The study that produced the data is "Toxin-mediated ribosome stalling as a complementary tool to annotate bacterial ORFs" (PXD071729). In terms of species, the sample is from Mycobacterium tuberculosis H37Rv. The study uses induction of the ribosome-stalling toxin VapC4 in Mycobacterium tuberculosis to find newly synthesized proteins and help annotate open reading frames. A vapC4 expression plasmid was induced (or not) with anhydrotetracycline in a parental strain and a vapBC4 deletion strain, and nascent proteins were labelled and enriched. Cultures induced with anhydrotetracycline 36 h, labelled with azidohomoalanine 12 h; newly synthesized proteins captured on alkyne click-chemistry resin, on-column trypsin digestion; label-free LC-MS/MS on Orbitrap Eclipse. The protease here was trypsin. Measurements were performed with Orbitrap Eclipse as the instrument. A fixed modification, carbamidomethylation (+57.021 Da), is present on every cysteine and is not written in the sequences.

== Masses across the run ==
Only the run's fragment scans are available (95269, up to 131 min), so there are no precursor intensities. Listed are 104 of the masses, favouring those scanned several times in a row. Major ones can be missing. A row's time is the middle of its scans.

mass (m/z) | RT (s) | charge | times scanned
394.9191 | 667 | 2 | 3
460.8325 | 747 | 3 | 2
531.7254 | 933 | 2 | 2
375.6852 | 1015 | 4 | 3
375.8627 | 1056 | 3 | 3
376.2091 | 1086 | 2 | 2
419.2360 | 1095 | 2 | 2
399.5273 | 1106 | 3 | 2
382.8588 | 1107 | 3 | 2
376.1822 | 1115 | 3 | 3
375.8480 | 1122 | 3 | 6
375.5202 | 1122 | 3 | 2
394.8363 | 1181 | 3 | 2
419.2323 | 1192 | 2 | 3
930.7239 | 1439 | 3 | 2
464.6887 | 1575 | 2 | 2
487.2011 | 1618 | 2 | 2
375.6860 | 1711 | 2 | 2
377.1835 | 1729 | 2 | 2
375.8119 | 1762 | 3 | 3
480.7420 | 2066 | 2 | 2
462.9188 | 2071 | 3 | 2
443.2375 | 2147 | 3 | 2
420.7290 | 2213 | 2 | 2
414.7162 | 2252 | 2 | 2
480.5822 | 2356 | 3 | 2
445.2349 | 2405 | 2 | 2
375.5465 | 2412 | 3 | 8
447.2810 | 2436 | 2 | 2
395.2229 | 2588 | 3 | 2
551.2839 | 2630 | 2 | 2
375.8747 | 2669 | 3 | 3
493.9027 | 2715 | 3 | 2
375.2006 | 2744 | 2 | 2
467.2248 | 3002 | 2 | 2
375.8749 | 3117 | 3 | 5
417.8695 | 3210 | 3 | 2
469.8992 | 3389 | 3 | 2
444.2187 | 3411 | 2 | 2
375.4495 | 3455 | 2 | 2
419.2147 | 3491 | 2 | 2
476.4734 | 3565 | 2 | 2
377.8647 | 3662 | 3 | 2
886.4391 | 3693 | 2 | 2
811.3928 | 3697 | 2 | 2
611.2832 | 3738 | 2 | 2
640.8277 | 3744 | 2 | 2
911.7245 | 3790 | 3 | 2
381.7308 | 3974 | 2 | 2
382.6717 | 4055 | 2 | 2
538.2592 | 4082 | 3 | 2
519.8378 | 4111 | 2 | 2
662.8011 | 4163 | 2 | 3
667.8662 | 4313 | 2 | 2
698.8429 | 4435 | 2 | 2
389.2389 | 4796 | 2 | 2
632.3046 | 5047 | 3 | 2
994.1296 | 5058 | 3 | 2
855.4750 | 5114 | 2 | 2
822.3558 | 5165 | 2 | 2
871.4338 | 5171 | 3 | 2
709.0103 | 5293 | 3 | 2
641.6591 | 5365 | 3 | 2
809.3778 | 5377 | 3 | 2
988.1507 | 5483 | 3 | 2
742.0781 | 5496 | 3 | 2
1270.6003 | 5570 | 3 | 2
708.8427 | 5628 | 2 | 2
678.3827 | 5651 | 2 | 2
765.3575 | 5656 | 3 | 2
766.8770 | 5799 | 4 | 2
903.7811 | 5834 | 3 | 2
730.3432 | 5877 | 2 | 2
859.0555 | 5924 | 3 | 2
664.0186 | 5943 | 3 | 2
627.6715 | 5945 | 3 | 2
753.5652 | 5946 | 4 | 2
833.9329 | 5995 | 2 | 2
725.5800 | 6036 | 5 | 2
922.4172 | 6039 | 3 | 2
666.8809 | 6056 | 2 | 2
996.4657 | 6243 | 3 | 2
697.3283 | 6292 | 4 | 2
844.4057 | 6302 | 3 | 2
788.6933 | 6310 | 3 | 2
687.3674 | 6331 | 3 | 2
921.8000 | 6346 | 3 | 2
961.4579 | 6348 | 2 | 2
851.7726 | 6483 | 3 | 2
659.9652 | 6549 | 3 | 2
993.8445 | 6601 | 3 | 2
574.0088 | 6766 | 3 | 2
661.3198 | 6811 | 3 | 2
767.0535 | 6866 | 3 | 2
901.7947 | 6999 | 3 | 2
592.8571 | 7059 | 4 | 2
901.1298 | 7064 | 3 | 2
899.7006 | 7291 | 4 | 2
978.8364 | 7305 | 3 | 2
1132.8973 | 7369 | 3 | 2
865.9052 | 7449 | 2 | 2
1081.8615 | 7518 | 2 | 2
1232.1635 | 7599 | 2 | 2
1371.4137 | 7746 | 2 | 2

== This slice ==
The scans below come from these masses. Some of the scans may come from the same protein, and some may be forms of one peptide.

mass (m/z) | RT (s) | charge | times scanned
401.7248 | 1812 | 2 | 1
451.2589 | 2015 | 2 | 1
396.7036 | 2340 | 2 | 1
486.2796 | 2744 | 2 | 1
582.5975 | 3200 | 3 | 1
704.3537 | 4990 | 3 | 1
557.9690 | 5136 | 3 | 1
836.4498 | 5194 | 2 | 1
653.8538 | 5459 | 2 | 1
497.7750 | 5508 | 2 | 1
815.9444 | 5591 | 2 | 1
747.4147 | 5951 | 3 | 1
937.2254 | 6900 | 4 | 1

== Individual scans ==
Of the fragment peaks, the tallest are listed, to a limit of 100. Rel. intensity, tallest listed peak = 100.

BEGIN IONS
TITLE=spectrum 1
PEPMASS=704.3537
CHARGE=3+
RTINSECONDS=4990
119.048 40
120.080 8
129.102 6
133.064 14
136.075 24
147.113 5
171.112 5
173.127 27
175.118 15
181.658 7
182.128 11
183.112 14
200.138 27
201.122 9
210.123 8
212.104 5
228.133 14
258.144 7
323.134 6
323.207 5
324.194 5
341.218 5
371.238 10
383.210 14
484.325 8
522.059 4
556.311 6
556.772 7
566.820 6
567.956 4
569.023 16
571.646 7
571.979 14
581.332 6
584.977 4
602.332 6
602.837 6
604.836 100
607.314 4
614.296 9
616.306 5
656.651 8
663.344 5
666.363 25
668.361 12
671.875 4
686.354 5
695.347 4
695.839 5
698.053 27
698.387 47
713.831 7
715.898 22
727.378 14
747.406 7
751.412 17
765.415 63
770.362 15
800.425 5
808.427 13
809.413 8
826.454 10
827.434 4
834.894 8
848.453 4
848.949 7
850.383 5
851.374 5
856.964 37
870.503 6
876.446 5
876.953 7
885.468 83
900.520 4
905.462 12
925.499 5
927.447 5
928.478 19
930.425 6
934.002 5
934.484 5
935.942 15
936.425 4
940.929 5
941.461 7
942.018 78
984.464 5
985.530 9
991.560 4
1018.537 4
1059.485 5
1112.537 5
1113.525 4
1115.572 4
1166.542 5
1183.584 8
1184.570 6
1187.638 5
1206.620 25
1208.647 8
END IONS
Putative peptide: IAHEYLVDNGAYPSTLGYK
Confidence: almost certain, 99%
Protein: Methionine aminopeptidase 2 (map, P9WK19)
Peak labels: y1-H2O at 129.102 | Y immonium at 136.075 | y1 at 147.113 | y7²⁺ at 383.210 | b10²⁺ at 556.772 | y5 at 581.332 | b5 at 614.296 | y6 at 668.361 | b13-NH3²⁺ at 713.831 | b6 at 727.378 | y7-H2O at 747.406 | y7 at 765.415 | b7-H2O at 808.427 | b7 at 826.454 | y8 at 928.478 | b8 at 941.461 | b10 at 1112.537 | b11-NH3 at 1166.542 | b11 at 1183.584
Another precursor seems to contribute: TVGYDGLTDIPVR/2 at m/z 703.37, with y1 at 175.118 | b2 at 201.122 | b3 at 258.144 | y3 at 371.238 | y4 at 484.325 | y8 at 870.503 | y9 at 985.530

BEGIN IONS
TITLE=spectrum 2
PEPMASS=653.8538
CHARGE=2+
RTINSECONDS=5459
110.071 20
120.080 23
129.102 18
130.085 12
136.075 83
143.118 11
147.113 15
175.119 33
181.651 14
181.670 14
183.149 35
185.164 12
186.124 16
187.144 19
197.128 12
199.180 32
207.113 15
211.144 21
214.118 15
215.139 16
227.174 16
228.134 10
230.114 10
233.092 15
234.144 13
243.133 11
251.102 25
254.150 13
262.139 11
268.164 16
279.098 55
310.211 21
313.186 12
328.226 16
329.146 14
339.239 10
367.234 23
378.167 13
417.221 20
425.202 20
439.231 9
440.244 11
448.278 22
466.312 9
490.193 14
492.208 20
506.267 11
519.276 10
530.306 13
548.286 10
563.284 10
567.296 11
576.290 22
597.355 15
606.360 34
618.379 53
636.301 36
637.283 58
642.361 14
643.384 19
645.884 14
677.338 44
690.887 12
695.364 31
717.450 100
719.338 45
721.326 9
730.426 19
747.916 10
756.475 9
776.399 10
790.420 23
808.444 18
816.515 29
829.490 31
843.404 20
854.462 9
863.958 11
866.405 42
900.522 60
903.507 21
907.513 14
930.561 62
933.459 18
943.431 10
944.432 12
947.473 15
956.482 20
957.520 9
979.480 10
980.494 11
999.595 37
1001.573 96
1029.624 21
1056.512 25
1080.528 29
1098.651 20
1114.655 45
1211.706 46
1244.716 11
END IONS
Putative peptide: LLTLFGTEEQR
Confidence: highly likely, 90%
Protein: Probable acyl-CoA dehydrogenase FadE3 (fadE3, P96397)
Peak labels: F immonium at 120.080 | y1 at 175.119 | a2 at 199.180 | b2 at 227.174 | b3-H2O at 310.211 | b3 at 328.226 | y6 at 719.338 | y7 at 866.405 | y8 at 979.480 | y9 at 1080.528
Another precursor seems to contribute: YDVNVVGLTLSK/2 at m/z 654.36, with y1 at 147.113 | y2 at 234.144 | b2 at 279.098 | b3 at 378.167 | y4 at 448.278 | b4 at 492.208 | y6 at 618.379 | y7 at 717.450 | y8 at 816.515 | y9 at 930.561 | y10 at 1029.624

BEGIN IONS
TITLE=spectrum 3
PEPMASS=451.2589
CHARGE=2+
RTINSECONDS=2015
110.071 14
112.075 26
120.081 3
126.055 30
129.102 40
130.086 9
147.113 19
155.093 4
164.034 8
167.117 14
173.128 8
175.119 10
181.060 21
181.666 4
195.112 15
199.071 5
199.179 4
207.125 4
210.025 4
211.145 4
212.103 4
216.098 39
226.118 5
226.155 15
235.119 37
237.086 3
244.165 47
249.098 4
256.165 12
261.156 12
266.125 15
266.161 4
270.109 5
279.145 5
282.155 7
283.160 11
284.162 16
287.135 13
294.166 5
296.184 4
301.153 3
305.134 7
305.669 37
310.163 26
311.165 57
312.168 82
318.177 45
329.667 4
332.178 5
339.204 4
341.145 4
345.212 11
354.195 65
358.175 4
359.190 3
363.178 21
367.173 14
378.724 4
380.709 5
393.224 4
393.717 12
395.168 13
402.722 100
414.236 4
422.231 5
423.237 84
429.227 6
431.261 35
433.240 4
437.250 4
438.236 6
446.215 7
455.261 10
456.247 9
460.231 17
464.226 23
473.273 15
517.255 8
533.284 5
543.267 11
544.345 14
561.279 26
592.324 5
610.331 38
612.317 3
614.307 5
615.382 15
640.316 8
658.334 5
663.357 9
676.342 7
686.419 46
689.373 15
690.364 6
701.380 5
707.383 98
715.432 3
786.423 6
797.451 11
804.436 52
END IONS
Putative peptide: SQAAIIGNK
Confidence: almost certain, 99%
Protein: Phosphatidylinositol-3-phosphatase (sapM, O53361)
Peak labels: y1-H2O at 129.102 | y1-NH3 at 130.086 | y1 at 147.113 | b2-NH3 at 199.071 | b2 at 216.098 | y2 at 261.156 | b3-NH3 at 270.109 | b3 at 287.135 | y3-NH3 at 301.153 | y3 at 318.177 | b4-NH3 at 341.145 | b4 at 358.175 | y4-NH3 at 414.236 | y4 at 431.261 | y5 at 544.345 | y6 at 615.382 | y7 at 686.419 | y8-NH3 at 797.451

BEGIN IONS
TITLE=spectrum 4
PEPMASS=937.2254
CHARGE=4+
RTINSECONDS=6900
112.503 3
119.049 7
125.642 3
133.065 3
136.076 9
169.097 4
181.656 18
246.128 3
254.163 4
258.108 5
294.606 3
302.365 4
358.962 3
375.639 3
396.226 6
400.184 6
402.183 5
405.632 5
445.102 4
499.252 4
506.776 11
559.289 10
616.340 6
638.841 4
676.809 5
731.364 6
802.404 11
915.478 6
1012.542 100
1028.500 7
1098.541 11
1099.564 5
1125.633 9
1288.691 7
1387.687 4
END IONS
Putative peptide: VNGEVVADTAAALCLQEASYPAVQYIPLADVVQDR
Confidence: highly likely, 90%
Protein: Conserved protein (Rv0140, P96817)
Peak labels: Y immonium at 136.076 | int. PA at 169.097 | int. QE at 258.108 | int. PAVQ at 396.226 | b4 at 400.184 | int. CLQ at 402.183 | b5 at 499.252 | y9²⁺ at 506.776 | int. PAVQY at 559.289 | y5 at 616.340 | y6 at 731.364 | y7 at 802.404 | y8 at 915.478 | y9 at 1012.542 | b12 at 1098.541 | y10 at 1125.633 | y11 at 1288.691

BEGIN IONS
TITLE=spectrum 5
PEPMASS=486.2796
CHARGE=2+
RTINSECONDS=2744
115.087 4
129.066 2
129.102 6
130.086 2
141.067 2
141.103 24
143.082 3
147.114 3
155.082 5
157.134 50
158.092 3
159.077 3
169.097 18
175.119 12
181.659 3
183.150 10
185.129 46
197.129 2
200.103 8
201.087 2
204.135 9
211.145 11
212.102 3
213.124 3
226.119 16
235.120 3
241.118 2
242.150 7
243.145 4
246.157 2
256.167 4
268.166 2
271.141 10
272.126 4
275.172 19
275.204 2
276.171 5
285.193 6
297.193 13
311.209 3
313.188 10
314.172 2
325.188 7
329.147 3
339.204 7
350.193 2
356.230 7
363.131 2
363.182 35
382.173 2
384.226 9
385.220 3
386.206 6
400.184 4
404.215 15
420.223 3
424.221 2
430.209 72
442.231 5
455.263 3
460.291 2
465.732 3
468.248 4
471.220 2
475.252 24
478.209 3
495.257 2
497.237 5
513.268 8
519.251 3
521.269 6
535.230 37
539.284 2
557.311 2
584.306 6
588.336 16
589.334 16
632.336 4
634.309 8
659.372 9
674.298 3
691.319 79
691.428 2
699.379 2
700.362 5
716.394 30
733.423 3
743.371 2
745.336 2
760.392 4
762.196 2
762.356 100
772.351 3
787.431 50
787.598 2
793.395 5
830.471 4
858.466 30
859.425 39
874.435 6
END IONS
Putative peptide: IAAGALAEAGK
Confidence: almost certain, 99%
Protein: Methionine aminopeptidase 2 (map, P9WK19)
Peak labels: y1-H2O at 129.102 | y1-NH3 at 130.086 | y1 at 147.114 | a2 at 157.134 | b2 at 185.129 | int. AAG at 200.103 | y2 at 204.135 | int. GAL at 242.150 | b3 at 256.167 | int. AAGA at 271.141 | int. AEA at 272.126 | y3 at 275.172 | a4 at 285.193 | b4 at 313.188 | int. LAE at 314.172 | int. AEAG at 329.147 | a5 at 356.230 | b5 at 384.226 | y4-H2O at 386.206 | y4 at 404.215 | y5 at 475.252 | y6 at 588.336 | y7 at 659.372 | y8 at 716.394 | y9 at 787.431 | y10 at 858.466
Another precursor seems to contribute: IPAGVGDGMR/2 at m/z 486.75, with y1 at 175.119 | b2 at 211.145 | b4 at 339.204 | y3 at 363.182 | y4 at 478.209 | y5 at 535.230 | y7 at 691.319 | y8 at 762.356

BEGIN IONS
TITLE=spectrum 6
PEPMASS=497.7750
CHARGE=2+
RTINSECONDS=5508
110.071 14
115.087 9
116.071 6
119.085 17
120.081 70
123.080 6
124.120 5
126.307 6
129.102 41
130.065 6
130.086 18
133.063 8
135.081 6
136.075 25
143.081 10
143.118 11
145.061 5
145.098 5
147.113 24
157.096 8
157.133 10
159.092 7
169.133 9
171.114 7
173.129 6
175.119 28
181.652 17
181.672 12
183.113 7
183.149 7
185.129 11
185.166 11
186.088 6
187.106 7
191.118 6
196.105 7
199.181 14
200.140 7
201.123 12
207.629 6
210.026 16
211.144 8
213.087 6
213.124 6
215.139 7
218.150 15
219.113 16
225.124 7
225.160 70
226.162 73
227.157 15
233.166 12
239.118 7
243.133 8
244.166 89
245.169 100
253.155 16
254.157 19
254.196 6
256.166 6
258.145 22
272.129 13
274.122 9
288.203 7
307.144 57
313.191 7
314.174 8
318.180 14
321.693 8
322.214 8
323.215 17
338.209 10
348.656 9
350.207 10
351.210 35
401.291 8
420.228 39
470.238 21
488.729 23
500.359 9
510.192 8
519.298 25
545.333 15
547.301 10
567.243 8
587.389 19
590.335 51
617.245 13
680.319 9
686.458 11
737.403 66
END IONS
Putative peptide: SGLFAVLCK
Confidence: almost certain, 99%
Protein: Probable acyl-CoA dehydrogenase FadE3 (fadE3, P96397)
Peak labels: F immonium at 120.081 | y1-H2O at 129.102 | y1-NH3 at 130.086 | b2 at 145.061 | y1 at 147.113 | b3 at 258.145 | y2 at 307.144 | int. GLF at 318.180 | y3 at 420.228 | y4 at 519.298 | y5 at 590.335 | y6 at 737.403

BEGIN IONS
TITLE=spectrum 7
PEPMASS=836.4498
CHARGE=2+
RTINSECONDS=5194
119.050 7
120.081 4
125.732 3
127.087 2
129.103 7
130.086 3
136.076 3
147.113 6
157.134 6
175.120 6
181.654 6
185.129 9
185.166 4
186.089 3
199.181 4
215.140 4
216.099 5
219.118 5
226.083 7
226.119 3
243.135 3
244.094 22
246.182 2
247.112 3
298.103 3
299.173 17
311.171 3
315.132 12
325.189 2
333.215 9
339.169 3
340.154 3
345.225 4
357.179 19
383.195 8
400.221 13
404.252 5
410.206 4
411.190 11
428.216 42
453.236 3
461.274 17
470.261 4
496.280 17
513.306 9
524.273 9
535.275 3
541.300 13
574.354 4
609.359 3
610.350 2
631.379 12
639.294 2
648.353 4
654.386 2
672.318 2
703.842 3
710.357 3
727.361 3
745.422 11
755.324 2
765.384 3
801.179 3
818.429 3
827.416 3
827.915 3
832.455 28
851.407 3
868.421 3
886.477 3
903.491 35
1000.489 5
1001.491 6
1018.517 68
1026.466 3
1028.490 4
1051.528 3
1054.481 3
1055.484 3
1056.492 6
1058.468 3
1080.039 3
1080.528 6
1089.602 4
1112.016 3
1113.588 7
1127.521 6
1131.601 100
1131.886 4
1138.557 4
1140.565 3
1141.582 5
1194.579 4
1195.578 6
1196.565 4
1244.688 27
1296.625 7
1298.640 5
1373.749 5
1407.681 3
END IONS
Putative peptide: LANEILDASNGLGASVK
Confidence: almost certain, 99%
Protein: Small ribosomal subunit protein uS7 (rpsG, P9WH29)
Peak labels: y1-H2O at 129.103 | y1-NH3 at 130.086 | y1 at 147.113 | a2 at 157.134 | b2 at 185.129 | int. AN at 186.089 | int. EI-CO at 215.140 | int. GAS at 216.099 | int. NE-H2O at 226.083 | int. EI at 243.135 | int. NE at 244.094 | y2 at 246.182 | b3 at 299.173 | int. ANE at 315.132 | y3 at 333.215 | int. NEI-H2O at 339.169 | int. NEI at 357.179 | a4 at 400.221 | y4 at 404.252 | b4-H2O at 410.206 | b4-NH3 at 411.190 | b4 at 428.216 | y5 at 461.274 | int. NEIL at 470.261 | a5 at 513.306 | b5-NH3 at 524.273 | b5 at 541.300 | y6 at 574.354 | y7 at 631.379 | b6 at 654.386 | y8 at 745.422 | y9 at 832.455 | y10 at 903.491 | y11-NH3 at 1001.491 | y11 at 1018.517 | b11-H2O at 1080.528 | y12-H2O at 1113.588 | y12 at 1131.601 | y13 at 1244.688

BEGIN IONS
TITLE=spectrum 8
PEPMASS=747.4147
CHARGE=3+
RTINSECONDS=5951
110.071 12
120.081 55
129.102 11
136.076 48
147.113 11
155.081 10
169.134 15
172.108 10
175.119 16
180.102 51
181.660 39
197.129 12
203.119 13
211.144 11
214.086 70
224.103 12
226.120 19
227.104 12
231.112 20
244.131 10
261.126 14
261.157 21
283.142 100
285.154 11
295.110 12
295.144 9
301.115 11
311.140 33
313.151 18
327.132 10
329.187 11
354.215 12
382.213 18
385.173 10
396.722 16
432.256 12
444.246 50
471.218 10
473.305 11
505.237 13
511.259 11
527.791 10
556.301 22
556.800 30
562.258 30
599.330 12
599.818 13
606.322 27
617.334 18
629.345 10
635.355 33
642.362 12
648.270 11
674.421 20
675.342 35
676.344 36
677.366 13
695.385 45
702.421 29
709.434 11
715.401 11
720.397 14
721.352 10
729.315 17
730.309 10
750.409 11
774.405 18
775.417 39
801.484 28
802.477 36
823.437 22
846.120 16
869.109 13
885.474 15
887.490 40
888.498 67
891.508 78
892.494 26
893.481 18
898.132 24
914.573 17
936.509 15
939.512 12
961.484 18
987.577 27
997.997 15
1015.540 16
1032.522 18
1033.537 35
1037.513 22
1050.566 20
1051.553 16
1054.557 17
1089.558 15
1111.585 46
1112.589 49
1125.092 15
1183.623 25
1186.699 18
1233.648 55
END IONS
Putative peptide: RPLVNDPVYGSQLVTQLVNK
Confidence: highly likely, 90%
Protein: Small ribosomal subunit protein uS7 (rpsG, P9WH29)
Peak labels: y1-H2O at 129.102 | Y immonium at 136.076 | y1 at 147.113 | b3-H2O²⁺ at 175.119 | y2-NH3 at 244.131 | y2 at 261.157 | int. NDP at 327.132 | b7²⁺ at 396.722 | y4 at 473.305 | b9²⁺ at 527.791 | b10²⁺ at 556.301 | b10²⁺ 13C at 556.800 | b11²⁺ at 599.818 | b6-H2O at 677.366 | b6 at 695.385 | y6 at 702.421 | b13²⁺ at 720.397 | b7-NH3 at 775.417 | y7 at 801.484 | b8 at 891.508 | y8 at 914.573 | b9 at 1054.557 | b10 at 1111.585 | b10 13C at 1112.589 | y11 at 1186.699

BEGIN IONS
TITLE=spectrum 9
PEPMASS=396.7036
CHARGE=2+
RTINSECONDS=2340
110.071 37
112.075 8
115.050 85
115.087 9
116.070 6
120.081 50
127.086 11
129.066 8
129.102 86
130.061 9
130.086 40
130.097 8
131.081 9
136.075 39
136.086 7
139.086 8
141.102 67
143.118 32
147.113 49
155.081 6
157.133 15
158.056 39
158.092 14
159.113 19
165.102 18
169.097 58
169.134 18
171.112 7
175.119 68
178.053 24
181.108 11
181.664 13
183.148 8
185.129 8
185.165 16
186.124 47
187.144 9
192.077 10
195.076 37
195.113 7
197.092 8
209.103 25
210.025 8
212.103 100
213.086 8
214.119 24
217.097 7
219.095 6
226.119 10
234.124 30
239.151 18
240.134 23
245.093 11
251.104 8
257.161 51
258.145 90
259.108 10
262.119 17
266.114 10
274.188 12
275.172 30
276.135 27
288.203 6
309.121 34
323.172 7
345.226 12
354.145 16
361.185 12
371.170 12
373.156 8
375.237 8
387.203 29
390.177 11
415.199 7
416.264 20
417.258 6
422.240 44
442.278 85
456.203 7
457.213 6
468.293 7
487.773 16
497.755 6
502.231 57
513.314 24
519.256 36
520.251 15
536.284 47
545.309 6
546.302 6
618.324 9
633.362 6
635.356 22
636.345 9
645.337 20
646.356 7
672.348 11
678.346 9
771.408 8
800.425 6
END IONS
Putative peptide: unidentified

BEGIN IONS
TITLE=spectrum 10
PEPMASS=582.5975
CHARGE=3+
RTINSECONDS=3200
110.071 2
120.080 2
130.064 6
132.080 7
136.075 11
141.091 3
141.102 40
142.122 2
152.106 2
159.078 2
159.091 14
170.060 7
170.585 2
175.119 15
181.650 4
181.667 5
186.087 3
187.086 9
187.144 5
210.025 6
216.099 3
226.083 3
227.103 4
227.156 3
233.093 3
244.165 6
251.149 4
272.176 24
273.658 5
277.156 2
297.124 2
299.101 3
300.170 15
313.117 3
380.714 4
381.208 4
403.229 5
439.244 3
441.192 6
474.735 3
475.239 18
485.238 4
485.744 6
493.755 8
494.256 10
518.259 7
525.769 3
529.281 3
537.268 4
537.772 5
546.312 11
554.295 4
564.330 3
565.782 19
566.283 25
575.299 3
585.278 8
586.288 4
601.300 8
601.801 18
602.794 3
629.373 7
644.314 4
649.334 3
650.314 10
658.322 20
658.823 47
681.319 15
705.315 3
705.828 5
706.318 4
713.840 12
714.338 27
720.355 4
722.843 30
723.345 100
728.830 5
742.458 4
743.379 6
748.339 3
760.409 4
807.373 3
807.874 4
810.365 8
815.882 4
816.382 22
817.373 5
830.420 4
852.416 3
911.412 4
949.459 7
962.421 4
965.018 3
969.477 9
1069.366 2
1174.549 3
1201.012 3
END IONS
Putative peptide: IHGGYGYSTEYDVER
Confidence: highly likely, 90%
Protein: Probable acyl-CoA dehydrogenase FadE3 (fadE3, P96397)
Peak labels: H immonium at 110.071 | Y immonium at 136.075 | y1 at 175.119 | b2 at 251.149 | y3 at 403.229 | y4 at 518.259 | b6 at 585.278 | y5 at 681.319 | b7 at 748.339 | y6 at 810.365 | y7 at 911.412

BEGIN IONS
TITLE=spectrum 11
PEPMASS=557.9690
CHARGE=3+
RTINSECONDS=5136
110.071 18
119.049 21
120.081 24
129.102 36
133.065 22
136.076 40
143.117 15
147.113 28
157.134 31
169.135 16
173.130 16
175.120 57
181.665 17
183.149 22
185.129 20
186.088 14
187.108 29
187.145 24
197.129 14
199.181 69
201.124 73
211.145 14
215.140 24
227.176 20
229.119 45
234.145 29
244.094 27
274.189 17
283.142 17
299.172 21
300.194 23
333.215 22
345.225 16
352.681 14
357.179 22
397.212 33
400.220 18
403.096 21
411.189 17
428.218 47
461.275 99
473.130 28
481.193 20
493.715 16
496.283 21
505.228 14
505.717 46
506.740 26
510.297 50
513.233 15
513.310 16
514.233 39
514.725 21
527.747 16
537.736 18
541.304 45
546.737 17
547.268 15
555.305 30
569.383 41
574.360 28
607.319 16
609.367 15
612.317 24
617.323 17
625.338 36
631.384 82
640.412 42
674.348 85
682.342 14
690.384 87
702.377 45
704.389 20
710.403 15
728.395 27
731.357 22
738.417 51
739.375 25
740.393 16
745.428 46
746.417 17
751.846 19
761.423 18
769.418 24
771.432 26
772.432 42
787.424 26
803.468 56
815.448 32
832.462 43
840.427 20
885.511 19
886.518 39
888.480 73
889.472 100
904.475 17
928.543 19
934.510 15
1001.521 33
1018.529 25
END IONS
The same neutral mass as scan 7, in a different charge state. Recurring here: that scan's y1, y3, y5, y6, y7, y8, y9 and y11.
Putative peptide: LANEILDASNGLGASVK
Confidence: almost certain, 99%
Protein: Small ribosomal subunit protein uS7 (rpsG, P9WH29)
Peak labels: y1-H2O at 129.102 | y1 at 147.113 | a2 at 157.134 | b2 at 185.129 | b3 at 299.172 | y3 at 333.215 | a4 at 400.220 | b4-NH3 at 411.189 | b4 at 428.218 | y5 at 461.275 | a5 at 513.310 | b5 at 541.304 | y6 at 574.360 | y7 at 631.384 | y8-NH3 at 728.395 | y8 at 745.428 | b7 at 769.418 | y9 at 832.462 | y11 at 1018.529

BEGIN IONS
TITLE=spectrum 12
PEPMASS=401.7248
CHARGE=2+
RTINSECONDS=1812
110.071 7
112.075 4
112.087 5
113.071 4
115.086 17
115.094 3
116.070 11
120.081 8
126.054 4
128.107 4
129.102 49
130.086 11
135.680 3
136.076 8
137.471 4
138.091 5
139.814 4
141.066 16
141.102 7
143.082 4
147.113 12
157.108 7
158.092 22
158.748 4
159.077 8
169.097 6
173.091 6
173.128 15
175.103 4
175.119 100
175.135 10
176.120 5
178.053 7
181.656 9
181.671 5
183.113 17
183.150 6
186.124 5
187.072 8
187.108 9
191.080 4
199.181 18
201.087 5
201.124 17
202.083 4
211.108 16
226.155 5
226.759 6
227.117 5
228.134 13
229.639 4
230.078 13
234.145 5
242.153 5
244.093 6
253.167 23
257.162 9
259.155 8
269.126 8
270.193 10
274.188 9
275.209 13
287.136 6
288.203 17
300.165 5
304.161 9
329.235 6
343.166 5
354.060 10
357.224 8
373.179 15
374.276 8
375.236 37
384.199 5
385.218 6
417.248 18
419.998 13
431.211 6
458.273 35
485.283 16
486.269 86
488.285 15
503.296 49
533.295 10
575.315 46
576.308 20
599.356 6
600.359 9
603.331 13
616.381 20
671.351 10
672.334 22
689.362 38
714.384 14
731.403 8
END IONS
Putative peptide: LNSAIER
Confidence: almost certain, 99%
Protein: Possible 4-carboxymuconolactone decarboxylase (CMD) (Rv0771, I6Y4S7)
Peak labels: R-NH3 immonium at 112.087 | y1-H2O at 157.108 | y1-NH3 at 158.092 | y1 at 175.119 | b2-NH3 at 211.108 | b2 at 228.134 | y2-NH3 at 287.136 | y2 at 304.161 | y3 at 417.248 | y4 at 488.285 | y5 at 575.315 | y6-H2O at 671.351 | y6-NH3 at 672.334 | y6 at 689.362
Another precursor seems to contribute: LRSEIDNVKK/3 at m/z 401.23, with y1 at 147.113 | b2 at 270.193 | y2 at 275.209 | b3 at 357.224 | y3 at 374.276 | b4 at 486.269 | b5 at 599.356

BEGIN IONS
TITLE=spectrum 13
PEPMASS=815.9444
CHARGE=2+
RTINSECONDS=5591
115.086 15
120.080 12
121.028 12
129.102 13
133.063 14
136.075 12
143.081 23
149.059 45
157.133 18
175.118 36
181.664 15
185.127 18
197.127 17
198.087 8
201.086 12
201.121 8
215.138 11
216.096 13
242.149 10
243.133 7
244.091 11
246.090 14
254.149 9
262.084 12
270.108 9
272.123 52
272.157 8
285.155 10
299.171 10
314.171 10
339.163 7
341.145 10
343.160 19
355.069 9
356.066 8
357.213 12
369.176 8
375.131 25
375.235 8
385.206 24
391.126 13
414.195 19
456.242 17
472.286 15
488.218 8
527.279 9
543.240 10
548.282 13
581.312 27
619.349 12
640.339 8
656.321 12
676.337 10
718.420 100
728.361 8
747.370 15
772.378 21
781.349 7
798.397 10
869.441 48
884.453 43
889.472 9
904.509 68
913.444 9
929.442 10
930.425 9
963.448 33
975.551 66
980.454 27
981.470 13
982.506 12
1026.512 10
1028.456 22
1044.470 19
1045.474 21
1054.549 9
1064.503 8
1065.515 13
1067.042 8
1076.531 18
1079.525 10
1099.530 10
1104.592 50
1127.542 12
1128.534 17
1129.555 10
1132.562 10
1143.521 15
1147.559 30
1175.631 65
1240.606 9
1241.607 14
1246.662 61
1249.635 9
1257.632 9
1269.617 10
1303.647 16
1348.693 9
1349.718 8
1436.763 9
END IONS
Putative peptide: AAEIAAEASVPVFTVR
Confidence: almost certain, 99%
Protein: Phosphoribosylglycinamide formyltransferase (purN, P9WHM5)
Peak labels: a2 at 115.086 | F immonium at 120.080 | b2 at 143.081 | y1 at 175.118 | b3 at 272.123 | int. AEI at 314.171 | int. AAEA at 343.160 | a4 at 357.213 | y3 at 375.235 | b4 at 385.206 | b5 at 456.242 | b6 at 527.279 | b7 at 656.321 | y6 at 718.420 | y8 at 904.509 | y9 at 975.551 | y10 at 1104.592 | y11 at 1175.631 | y12 at 1246.662

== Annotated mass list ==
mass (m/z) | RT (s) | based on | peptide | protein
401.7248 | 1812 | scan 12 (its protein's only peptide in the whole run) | LNSAIER | Possible 4-carboxymuconolactone decarboxylase (CMD) (I6Y4S7) (rests on one peptide)
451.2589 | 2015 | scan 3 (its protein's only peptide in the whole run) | SQAAIIGNK | sapM (rests on one peptide)
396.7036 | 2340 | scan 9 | unassigned | -
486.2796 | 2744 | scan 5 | IAAGALAEAGK | map
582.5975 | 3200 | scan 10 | IHGGYGYSTEYDVER | fadE3
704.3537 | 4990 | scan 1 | IAHEYLVDNGAYPSTLGYK | map
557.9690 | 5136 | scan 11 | LANEILDASNGLGASVK | rpsG
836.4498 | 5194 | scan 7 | LANEILDASNGLGASVK | rpsG
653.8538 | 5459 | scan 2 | LLTLFGTEEQR | fadE3
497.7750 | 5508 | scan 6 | SGLFAVLCK | fadE3
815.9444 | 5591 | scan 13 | AAEIAAEASVPVFTVR | purN
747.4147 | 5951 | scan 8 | RPLVNDPVYGSQLVTQLVNK | rpsG
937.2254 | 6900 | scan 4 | VNGEVVADTAAALCLQEASYPAVQYIPLADVVQDR | Conserved protein (P96817)

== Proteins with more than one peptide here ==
- Scans 1 and 5: 2 peptides of Methionine aminopeptidase 2 (map, P9WK19). These scans cover residues 56-66 and 80-98 of its 285 residues.
- Scans 2, 6 and 10: 3 peptides of Probable acyl-CoA dehydrogenase FadE3 (fadE3, P96397). These scans cover residues 96-106, 166-174 and 342-356 of its 357 residues.
- Scans 7, 8 and 11: 2 peptides of Small ribosomal subunit protein uS7 (rpsG, P9WH29). These scans cover residues 10-29 and 120-136 of its 156 residues.